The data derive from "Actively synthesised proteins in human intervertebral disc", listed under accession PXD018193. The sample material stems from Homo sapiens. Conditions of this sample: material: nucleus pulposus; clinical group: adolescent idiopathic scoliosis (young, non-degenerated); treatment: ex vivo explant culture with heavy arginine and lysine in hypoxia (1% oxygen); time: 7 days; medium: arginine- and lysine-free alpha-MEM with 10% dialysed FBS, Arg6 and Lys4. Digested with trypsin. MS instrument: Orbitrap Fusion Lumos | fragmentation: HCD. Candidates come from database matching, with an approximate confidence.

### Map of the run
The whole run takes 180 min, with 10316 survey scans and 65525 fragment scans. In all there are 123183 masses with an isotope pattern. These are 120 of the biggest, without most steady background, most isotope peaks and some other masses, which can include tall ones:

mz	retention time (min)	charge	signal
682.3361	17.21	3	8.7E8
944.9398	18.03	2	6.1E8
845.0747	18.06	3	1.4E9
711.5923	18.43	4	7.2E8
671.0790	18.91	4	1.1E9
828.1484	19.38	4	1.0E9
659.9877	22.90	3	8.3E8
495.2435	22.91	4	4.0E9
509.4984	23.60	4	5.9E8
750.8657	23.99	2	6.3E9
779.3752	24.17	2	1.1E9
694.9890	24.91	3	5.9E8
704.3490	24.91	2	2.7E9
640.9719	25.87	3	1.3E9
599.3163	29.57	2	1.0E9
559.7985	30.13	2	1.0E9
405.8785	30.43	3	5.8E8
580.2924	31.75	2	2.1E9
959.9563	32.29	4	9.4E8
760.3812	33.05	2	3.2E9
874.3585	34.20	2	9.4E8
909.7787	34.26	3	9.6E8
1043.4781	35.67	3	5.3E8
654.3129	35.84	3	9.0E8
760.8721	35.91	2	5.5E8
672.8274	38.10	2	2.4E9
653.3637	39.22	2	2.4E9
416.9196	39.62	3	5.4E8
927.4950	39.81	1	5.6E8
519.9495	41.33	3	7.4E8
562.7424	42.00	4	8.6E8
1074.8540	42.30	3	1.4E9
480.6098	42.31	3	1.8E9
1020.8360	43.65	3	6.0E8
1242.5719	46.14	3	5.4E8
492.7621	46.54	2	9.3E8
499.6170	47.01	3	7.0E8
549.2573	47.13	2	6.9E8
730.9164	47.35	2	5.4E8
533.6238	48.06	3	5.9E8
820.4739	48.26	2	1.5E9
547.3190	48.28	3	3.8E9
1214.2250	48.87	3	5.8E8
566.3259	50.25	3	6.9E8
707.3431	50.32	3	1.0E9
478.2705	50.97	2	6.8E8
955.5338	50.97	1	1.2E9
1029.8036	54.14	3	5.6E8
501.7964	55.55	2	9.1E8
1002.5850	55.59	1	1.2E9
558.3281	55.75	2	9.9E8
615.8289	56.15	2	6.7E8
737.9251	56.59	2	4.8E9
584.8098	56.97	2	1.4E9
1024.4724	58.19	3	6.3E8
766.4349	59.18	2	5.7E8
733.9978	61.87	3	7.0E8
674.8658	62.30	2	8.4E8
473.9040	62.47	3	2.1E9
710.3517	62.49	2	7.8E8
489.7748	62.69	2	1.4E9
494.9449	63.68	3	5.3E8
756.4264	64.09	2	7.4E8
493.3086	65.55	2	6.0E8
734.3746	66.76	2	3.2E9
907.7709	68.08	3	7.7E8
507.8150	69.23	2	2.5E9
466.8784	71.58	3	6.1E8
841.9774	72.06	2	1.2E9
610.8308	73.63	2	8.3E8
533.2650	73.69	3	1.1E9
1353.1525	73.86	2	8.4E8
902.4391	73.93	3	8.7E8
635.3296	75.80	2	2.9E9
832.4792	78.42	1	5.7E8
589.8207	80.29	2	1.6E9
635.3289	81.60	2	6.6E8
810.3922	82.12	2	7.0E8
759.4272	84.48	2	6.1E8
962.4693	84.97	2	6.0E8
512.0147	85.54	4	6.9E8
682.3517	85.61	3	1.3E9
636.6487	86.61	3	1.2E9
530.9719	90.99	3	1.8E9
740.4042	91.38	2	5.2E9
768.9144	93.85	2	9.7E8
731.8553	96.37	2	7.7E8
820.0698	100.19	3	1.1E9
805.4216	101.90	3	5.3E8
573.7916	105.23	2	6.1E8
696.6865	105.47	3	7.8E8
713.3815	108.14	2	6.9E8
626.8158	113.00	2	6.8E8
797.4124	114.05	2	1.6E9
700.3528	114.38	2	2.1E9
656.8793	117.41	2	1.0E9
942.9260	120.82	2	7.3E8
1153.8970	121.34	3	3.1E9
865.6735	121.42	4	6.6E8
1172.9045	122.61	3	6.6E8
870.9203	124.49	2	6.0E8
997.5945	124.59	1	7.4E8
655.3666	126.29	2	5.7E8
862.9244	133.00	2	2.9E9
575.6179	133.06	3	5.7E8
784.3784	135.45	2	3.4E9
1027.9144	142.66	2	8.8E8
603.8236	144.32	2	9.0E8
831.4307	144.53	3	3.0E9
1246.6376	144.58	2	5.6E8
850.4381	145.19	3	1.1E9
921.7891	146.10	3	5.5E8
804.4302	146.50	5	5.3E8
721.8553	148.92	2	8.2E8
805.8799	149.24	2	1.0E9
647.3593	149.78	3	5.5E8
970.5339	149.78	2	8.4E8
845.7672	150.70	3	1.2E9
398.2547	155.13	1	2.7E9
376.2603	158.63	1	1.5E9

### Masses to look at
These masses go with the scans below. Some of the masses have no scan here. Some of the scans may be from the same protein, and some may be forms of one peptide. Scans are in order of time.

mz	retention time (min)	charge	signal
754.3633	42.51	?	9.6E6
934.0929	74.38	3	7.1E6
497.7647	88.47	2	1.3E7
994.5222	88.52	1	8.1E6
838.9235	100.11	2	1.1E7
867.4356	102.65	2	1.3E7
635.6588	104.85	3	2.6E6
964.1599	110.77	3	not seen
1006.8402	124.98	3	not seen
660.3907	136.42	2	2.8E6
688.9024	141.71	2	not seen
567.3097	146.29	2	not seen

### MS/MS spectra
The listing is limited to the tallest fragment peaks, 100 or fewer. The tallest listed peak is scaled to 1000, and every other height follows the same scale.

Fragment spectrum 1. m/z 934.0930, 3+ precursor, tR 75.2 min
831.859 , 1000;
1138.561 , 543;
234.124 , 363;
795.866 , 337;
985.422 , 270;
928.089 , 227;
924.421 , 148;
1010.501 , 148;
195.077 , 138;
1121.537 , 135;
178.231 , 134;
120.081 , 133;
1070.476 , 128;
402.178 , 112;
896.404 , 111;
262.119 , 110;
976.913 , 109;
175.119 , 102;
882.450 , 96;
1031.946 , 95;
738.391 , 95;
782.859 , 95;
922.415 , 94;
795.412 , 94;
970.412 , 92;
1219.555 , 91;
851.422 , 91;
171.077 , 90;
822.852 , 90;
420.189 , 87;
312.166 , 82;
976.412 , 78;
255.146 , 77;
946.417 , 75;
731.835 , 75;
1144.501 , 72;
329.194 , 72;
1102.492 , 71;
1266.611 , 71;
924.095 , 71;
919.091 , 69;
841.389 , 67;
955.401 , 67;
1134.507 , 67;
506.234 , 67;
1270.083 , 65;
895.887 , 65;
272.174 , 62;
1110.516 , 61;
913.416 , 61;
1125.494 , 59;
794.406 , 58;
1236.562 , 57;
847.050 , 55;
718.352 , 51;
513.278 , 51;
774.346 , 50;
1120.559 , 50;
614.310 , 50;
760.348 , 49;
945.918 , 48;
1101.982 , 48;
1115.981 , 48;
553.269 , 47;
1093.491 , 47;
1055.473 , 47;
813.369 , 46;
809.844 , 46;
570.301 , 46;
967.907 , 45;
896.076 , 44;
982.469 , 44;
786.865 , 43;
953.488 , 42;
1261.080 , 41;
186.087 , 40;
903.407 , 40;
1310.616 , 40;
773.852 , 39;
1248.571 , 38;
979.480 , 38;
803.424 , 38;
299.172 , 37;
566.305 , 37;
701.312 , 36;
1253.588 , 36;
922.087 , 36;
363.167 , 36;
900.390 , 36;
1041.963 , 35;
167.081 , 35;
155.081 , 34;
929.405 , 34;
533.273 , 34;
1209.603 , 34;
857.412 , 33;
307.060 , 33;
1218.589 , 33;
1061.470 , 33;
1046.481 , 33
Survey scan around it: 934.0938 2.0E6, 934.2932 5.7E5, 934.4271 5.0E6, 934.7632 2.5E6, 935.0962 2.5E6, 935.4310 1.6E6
Explained peaks: -
Candidates: no confident match

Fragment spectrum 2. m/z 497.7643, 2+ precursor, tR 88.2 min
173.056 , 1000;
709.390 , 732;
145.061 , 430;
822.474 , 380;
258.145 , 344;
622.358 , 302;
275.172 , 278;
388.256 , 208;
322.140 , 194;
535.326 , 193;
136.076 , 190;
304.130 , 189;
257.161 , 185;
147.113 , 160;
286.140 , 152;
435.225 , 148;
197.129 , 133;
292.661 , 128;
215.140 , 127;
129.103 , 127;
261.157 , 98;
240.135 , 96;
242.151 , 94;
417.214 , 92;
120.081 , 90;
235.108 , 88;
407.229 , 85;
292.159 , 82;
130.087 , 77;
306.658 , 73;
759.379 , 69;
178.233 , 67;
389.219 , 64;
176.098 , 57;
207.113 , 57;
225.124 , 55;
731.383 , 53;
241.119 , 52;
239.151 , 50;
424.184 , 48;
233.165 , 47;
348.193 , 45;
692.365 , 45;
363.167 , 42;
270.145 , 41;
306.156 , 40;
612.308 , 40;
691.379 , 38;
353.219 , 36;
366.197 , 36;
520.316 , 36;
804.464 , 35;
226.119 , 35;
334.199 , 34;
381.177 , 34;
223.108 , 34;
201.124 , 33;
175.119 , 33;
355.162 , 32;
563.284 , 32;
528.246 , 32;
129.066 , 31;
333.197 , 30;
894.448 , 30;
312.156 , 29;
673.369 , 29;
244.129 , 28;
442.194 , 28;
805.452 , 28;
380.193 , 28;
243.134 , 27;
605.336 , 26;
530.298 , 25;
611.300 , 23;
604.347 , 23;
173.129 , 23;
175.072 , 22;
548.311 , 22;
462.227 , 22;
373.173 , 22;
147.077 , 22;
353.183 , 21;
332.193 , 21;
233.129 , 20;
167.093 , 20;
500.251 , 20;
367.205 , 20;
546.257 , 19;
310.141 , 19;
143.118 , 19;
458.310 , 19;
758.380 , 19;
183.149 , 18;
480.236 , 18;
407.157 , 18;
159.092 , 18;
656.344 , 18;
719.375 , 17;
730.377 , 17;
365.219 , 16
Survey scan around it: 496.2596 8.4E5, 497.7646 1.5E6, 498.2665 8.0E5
Explained peaks:
147.11: y1
275.17: y2
388.26: y3
535.33: y4
622.36: y5
709.39: y6
822.47: y7
173.06: b1
286.14: b2
373.17: b3
129.10: y1-H2O
130.09: y1-NH3
257.16: y2-H2O
604.35: y5-H2O
605.34: y5-NH3
691.38: y6-H2O
692.37: y6-NH3
804.46: y7-H2O
805.45: y7-NH3
355.16: b3-H2O
442.19: b4-H2O
145.06: a1
258.15: a2
147.08: internal-SS-CO
173.13: internal-LS-CO
175.07: internal-SS
201.12: internal-LS
207.11: internal-SF-CO
235.11: internal-SF
242.15: internal-IQ
304.13: internal-SSF-H2O
322.14: internal-SSF
348.19: internal-SFI
389.22: internal-FIQ
435.23: internal-LSSF
120.08: Imm-F
Candidates:
#1 (carb)-ELSSFIQK (90%)

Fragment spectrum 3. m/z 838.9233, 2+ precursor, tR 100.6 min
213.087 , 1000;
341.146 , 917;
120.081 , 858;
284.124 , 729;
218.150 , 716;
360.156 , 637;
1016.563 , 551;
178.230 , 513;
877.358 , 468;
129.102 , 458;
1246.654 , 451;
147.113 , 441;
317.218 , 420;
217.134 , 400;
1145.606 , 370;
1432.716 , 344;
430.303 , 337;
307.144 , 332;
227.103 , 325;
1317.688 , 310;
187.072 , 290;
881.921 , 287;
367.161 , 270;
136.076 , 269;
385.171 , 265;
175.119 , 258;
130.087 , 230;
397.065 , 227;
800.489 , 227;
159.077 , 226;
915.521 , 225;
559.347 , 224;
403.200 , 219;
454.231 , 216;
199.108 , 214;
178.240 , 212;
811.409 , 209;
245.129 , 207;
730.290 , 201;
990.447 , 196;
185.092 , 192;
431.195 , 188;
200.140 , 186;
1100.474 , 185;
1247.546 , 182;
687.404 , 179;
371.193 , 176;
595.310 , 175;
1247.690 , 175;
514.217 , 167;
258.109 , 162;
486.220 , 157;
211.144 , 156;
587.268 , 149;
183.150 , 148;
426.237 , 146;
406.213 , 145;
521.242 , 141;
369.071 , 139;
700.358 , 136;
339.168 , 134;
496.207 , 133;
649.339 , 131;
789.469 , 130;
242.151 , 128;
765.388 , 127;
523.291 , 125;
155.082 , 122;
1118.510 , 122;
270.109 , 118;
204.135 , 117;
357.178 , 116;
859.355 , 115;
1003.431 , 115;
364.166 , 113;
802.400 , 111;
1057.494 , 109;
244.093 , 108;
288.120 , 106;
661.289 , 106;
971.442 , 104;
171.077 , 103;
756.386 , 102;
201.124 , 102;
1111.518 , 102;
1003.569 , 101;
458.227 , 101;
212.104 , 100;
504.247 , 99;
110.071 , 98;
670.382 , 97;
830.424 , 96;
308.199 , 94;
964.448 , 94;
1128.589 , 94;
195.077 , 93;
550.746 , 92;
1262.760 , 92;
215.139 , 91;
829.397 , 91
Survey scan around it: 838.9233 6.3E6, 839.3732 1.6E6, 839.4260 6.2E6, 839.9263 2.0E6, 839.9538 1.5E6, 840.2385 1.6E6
Explained peaks:
147.11: y1
218.15: y2
317.22: y3
430.30: y4
559.35: y5
687.40: y6
800.49: y7
915.52: y8
1016.56: y9
1145.61: y10
1246.65: y11
1317.69: y12
1432.72: y13
765.39: y14(2+)
245.13: b2
360.16: b3
431.20: b4
661.29: b6
877.36: b8
990.45: b9
1118.51: b10
1247.55: b11
129.10: y1-H2O
130.09: y1-NH3
200.14: y2-H2O
201.12: y2-NH3
670.38: y6-NH3
1128.59: y10-NH3
756.39: y14-H2O(2+)
859.36: b8-H2O
217.13: a2
403.20: a4
159.08: internal-DA-CO
185.09: internal-PD-CO
187.07: internal-DA
213.09: internal-PD
242.15: internal-LQ
258.11: internal-QE
270.11: internal-DAT-H2O
284.12: internal-PDA
288.12: internal-DAT
357.18: internal-DLQ
371.19: internal-LQE
385.17: internal-PDAT
458.23: internal-TDLQ
486.22: internal-DLQE
514.22: internal-PDATE
120.08: Imm-F
Candidates:
#1 FPDATETDLQELVAK (99%)

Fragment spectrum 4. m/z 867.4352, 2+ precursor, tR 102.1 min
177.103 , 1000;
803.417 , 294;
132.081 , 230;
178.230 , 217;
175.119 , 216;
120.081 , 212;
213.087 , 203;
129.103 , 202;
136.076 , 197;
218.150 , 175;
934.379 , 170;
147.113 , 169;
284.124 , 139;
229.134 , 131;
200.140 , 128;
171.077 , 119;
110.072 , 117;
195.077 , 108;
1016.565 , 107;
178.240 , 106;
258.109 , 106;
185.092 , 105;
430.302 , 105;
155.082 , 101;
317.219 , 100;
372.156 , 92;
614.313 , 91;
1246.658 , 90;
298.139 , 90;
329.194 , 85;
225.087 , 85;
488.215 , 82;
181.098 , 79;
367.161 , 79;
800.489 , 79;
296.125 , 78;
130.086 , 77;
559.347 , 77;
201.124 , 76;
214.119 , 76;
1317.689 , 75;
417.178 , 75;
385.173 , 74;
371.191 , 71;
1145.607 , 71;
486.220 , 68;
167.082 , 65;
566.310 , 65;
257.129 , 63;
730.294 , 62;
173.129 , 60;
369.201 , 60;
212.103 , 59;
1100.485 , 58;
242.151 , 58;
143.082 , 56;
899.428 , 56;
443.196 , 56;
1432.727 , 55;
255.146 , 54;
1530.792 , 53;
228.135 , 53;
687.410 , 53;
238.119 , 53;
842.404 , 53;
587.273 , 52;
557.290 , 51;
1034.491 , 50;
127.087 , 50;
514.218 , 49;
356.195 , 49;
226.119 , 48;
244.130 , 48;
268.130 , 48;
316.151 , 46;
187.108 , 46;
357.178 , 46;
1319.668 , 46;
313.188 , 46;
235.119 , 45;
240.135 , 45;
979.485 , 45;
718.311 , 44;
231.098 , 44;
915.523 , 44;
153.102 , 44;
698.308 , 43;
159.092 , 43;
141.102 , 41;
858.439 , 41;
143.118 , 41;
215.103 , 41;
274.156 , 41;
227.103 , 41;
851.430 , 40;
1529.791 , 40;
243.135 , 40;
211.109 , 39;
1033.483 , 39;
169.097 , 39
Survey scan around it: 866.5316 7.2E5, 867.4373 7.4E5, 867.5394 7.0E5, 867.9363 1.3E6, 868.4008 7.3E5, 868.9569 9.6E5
Compared with scan 3, this peptide measures about 57.02 Da heavier. The peaks in common include scan 3's y6, y7, y8, y9, y10, y11, y12 and y13. Shifted by that mass: scan 3's b3 to 417.18, b4 to 488.22, b6 to 718.31, b8 to 934.38.
Explained peaks:
147.11: y1
218.15: y2
317.22: y3
430.30: y4
559.35: y5
687.41: y6
800.49: y7
915.52: y8
1016.57: y9
1145.61: y10
1246.66: y11
1317.69: y12
1432.73: y13
417.18: b3
488.22: b4
718.31: b6
934.38: b8
129.10: y1-H2O
130.09: y1-NH3
200.14: y2-H2O
201.12: y2-NH3
177.10: a1
274.16: a2
858.44: p-H2O(2+)
284.12: internal-PDA
357.18: internal-DLQ
371.19: internal-LQE
385.17: internal-PDAT
486.22: internal-DLQE
514.22: internal-PDATE
120.08: Imm-F
Candidates:
#1 (cam)-FPDATETDLQELVAK (75%)

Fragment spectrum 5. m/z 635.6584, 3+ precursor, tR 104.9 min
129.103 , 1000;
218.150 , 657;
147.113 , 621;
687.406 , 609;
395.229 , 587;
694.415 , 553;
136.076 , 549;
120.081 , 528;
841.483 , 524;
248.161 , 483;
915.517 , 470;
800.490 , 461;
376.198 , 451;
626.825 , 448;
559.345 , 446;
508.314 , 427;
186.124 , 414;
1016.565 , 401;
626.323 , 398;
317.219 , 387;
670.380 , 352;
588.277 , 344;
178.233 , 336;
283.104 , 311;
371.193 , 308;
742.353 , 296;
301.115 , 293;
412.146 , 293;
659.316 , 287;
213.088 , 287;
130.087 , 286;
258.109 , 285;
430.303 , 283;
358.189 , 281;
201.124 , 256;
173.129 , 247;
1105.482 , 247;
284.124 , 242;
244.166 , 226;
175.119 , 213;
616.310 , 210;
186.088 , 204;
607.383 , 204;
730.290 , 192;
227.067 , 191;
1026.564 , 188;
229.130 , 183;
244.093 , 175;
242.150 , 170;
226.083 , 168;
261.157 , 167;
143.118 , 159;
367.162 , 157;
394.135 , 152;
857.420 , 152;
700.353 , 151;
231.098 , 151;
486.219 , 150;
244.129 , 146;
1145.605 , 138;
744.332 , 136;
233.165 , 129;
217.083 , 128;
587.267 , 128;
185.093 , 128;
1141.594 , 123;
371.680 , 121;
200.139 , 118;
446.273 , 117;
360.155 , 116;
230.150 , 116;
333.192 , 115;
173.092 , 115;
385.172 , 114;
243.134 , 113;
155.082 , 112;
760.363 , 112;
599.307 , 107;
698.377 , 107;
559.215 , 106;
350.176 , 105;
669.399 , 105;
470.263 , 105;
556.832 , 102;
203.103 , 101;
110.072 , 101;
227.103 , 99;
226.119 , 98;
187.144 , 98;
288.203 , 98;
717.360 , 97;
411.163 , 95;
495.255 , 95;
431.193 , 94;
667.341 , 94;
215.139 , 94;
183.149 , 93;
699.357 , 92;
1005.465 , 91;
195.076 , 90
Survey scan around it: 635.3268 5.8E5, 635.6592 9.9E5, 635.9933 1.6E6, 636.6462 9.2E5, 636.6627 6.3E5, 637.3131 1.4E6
Compared with scan 3, this peptide measures about 228.12 Da heavier. The peaks in common include scan 3's y3, y4, y5, y6, y7, y8, y9 and y10. Moved by the same mass: scan 3's b3 to 588.28 (b5 here), b4 to 659.32 (b6 here), b8 to 1105.48 (b10 here).
Explained peaks:
147.11: y1
218.15: y2
317.22: y3
430.30: y4
559.35: y5
687.41: y6
800.49: y7
915.52: y8
1016.57: y9
1145.61: y10
229.13: b2
376.20: b3
588.28: b5
659.32: b6
760.36: b7
1105.48: b10
129.10: y1-H2O
130.09: y1-NH3
200.14: y2-H2O
201.12: y2-NH3
669.40: y6-H2O
670.38: y6-NH3
358.19: b3-H2O
742.35: b7-H2O
371.68: b7-H2O(2+)
284.12: internal-PDA
360.16: internal-FPD
371.19: internal-LQE
385.17: internal-PDAT
431.19: internal-FPDA
470.26: internal-QELV
486.22: internal-DLQE
120.08: Imm-F
Candidates:
#1 (carb)-GKFPDATETDLQELVAK (70%)
#2 GK(carb)FPDATETDLQELVAK (10%)

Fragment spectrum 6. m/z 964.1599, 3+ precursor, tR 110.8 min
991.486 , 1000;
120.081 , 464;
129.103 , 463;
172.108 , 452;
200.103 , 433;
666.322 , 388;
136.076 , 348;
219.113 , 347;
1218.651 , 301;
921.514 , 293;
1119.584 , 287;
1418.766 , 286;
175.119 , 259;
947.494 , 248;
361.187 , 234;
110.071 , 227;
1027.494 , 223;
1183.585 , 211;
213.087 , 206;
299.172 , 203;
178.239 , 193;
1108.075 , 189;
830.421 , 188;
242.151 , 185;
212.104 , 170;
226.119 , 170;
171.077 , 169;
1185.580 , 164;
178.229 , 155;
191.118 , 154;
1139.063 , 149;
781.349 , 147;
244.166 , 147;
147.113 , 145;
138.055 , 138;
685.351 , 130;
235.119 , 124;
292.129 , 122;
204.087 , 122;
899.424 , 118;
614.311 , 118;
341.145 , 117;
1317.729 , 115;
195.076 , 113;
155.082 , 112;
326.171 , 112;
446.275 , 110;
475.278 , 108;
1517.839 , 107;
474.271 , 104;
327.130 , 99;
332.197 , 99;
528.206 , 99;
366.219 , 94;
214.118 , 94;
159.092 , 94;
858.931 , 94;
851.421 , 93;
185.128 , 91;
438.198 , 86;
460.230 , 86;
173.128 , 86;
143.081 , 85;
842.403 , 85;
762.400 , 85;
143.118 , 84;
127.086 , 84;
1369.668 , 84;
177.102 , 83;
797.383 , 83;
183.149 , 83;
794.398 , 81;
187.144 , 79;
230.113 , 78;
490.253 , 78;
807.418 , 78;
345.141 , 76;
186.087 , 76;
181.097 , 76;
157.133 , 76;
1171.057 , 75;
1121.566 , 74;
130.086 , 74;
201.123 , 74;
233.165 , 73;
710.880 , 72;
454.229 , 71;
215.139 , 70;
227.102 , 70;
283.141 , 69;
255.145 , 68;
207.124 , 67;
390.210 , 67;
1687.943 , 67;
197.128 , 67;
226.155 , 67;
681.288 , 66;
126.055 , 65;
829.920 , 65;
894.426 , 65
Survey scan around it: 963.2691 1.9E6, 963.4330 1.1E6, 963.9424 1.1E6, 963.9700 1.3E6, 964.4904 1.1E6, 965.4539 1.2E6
Explained peaks:
175.12: y1
390.21: y3
666.32: y5
781.35: y6
894.43: y7
991.49: y8
1119.58: y9
1218.65: y10
1317.73: y11
1418.77: y12
1517.84: y13
1687.94: y15
1108.08: y20(2+)
219.11: b2
332.20: b3
191.12: a2
326.17: internal-PID
327.13: internal-DPN
345.14: internal-QTD
528.21: internal-PNSND
120.08: Imm-F
Candidates:
#1 FAIQTDPNSNDGLVTVVKPIDFETNR (99%)

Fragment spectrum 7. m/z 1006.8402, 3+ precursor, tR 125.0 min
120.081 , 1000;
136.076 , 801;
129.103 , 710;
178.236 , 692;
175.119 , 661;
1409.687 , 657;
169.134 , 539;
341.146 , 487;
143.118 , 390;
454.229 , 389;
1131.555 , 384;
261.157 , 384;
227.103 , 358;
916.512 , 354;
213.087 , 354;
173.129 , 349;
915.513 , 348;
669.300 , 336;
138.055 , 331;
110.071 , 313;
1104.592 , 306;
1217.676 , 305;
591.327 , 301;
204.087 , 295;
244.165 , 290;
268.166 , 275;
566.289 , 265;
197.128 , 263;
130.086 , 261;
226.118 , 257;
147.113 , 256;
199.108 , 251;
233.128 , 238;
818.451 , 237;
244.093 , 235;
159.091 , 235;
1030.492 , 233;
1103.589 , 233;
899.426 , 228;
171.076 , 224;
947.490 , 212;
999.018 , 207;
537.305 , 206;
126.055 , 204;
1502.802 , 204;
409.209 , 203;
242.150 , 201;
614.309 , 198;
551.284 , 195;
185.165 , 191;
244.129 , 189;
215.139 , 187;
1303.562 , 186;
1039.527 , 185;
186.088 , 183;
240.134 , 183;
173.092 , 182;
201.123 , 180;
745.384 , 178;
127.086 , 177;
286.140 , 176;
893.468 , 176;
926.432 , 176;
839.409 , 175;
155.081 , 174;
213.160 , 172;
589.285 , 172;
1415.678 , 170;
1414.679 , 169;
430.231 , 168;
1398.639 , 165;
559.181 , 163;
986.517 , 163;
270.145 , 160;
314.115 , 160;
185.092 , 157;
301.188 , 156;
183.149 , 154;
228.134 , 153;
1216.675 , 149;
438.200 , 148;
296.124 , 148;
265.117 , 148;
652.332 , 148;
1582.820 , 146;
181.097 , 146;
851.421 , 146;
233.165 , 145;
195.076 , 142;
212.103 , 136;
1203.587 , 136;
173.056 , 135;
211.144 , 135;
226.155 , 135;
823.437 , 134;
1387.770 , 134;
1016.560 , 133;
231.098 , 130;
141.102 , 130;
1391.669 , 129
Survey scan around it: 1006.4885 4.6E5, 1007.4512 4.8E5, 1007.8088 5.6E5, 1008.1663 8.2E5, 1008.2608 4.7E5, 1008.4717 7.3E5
Explained peaks: -
Candidates: no peptide assigned

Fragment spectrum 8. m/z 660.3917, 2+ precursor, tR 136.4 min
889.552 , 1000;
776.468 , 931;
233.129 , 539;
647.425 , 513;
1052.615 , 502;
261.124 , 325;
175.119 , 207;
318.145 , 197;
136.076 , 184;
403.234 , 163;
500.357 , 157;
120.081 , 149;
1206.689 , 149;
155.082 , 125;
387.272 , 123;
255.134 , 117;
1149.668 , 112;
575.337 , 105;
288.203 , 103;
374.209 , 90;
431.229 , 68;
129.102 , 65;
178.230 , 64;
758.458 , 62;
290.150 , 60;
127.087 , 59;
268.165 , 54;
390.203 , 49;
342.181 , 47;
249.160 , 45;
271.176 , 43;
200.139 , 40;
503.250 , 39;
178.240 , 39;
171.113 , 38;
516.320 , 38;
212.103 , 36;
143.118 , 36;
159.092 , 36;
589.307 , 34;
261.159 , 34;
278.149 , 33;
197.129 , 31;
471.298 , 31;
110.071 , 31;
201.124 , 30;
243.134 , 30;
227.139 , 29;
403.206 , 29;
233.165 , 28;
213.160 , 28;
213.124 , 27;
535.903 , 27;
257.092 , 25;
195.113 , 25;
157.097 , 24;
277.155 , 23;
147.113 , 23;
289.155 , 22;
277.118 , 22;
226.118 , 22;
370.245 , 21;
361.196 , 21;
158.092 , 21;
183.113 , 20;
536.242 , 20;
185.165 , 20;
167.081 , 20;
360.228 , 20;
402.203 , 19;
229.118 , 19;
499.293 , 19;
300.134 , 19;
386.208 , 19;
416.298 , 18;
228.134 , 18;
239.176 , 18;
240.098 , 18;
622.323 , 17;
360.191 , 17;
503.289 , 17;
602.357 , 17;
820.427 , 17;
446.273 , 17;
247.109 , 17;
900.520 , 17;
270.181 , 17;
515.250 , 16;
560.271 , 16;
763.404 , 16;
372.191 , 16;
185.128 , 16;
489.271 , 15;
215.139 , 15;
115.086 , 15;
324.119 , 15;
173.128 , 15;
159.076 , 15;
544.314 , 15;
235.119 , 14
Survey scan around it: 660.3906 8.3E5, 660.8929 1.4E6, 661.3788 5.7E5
Explained peaks:
175.12: y1
288.20: y2
387.27: y3
500.36: y4
647.43: y5
776.47: y6
889.55: y7
1052.62: y8
1149.67: y9
575.34: y9(2+)
1206.69: y10
171.11: b2
268.17: b3
431.23: b4
544.31: b5
820.43: b7
158.09: y1-NH3
271.18: y2-NH3
370.25: y3-NH3
758.46: y6-H2O
143.12: a2
403.23: a4
516.32: a5
127.09: internal-GP-CO
155.08: internal-GP
185.17: internal-LV-CO
213.16: internal-LV
215.14: internal-LE-CO
233.13: internal-PY-CO
233.17: internal-FL-CO
243.13: internal-LE
249.16: internal-YL-CO
261.12: internal-PY
261.16: internal-FL
277.12: internal-EF
277.16: internal-YL
318.15: internal-GPY
360.23: internal-FLV
372.19: internal-LEF-H2O
374.21: internal-PYL
390.20: internal-LEF
489.27: internal-EFLV
503.25: internal-PYLE
503.29: internal-LEFL
763.40: internal-PYLEFL
120.08: Imm-F
136.08: Imm-Y
Candidates:
#1 LGPYLEFLVLR (99%)

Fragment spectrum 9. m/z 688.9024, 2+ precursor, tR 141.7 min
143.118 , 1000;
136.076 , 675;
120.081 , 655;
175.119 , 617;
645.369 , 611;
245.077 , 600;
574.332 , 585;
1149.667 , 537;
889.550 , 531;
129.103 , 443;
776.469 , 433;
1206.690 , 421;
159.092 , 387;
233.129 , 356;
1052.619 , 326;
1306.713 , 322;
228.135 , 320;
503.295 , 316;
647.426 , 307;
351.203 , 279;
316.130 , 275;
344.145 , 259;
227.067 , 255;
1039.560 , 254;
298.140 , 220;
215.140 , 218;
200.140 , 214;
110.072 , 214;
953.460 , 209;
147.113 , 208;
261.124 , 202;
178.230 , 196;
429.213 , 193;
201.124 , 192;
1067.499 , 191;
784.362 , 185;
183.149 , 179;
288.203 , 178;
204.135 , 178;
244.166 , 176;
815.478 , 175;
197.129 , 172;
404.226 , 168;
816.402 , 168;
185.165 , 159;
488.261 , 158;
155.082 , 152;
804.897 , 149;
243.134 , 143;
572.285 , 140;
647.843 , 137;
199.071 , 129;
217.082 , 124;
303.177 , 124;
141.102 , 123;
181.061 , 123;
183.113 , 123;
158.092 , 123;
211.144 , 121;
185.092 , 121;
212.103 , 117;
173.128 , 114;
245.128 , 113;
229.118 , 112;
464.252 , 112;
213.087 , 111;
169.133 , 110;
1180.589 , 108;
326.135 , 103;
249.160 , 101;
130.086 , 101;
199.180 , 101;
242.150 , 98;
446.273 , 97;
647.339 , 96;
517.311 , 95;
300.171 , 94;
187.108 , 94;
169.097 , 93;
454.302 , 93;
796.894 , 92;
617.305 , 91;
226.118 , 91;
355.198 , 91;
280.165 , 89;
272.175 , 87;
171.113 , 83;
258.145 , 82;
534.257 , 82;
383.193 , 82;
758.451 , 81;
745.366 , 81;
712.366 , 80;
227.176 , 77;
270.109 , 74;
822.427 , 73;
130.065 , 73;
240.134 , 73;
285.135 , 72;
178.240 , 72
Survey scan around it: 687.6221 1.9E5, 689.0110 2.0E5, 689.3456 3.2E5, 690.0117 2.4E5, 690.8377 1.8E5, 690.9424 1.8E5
Against scan 8, the neutral mass is about 57.02 Da heavier. Recurring here: scan 8's y1, y2, y5, y6, y7, y8, y9 and y10. Moved by the same mass: scan 8's b2 to 228.14.
Explained peaks:
175.12: y1
288.20: y2
647.43: y5
776.47: y6
889.55: y7
1052.62: y8
1149.67: y9
1206.69: y10
171.11: b1
228.14: b2
158.09: y1-NH3
758.45: y6-H2O
712.37: b6-H2O
143.12: a1
200.14: a2
120.08: Imm-F
136.08: Imm-Y
Candidates:
#1 (cam)-LGPYLEFLVLR (85%)

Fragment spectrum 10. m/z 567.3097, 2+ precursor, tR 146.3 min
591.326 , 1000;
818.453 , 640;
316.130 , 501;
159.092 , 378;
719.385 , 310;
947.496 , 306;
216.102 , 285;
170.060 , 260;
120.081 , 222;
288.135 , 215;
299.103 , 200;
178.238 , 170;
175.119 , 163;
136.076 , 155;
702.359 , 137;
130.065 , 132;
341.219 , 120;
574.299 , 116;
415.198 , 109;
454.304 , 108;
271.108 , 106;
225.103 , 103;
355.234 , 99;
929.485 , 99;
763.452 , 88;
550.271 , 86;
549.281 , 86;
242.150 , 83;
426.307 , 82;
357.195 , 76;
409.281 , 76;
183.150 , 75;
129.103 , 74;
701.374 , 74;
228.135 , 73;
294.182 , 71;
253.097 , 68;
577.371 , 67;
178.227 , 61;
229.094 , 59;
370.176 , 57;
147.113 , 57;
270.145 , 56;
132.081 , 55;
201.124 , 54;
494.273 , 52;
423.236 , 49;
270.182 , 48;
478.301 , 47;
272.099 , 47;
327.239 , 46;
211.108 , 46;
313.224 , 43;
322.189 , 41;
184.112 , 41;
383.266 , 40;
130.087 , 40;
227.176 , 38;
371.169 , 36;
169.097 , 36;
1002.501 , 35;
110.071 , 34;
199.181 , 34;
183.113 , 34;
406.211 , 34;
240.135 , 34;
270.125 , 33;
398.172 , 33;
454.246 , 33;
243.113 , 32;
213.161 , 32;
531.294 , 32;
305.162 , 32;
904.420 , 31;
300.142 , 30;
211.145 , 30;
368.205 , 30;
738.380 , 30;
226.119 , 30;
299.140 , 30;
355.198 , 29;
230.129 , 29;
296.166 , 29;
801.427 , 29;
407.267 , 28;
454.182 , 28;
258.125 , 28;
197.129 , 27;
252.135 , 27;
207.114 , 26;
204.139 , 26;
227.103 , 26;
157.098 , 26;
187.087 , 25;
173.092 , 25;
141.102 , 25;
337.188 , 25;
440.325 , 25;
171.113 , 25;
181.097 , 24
Explained peaks:
147.11: y1
294.18: y2
407.27: y3
478.30: y4
577.37: y5
763.45: y6
272.10: b3
371.17: b4
129.10: y1-H2O
130.09: y1-NH3
120.08: Imm-F
159.09: Imm-W
Candidates:
#1 (carb)-GGNVWVALFK (30%)

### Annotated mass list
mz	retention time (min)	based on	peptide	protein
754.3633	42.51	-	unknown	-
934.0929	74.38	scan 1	unknown	-
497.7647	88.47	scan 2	(carb)-ELSSFIQK	GC of Bos taurus, a contaminant
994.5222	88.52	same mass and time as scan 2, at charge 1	(carb)-ELSSFIQK	GC of Bos taurus, a contaminant
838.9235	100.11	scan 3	FPDATETDLQELVAK	GC of Bos taurus, a contaminant
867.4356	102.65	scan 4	(cam)-FPDATETDLQELVAK (uncertain)	GC of Bos taurus, a contaminant, if the peptide is right
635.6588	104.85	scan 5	(carb)-GKFPDATETDLQELVAK (uncertain)	GC of Bos taurus, a contaminant, if the peptide is right
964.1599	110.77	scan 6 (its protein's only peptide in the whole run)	FAIQTDPNSNDGLVTVVKPIDFETNR	CDH2 (rests on one peptide)
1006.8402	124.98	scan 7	unknown	-
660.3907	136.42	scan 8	LGPYLEFLVLR	ITIH6
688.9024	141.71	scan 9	(cam)-LGPYLEFLVLR	ITIH6
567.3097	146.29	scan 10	(carb)-GGNVWVALFK (only a guess)	COL8A1, if the peptide is right

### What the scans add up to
- Scans 2 and 3: 2 peptides of Vitamin D-binding protein (GC, Q3MHN5, Bos taurus), a common contaminant. These scans cover residues 394-401 and 429-443 of its 474 residues. Scans 4 and 5 may belong here too.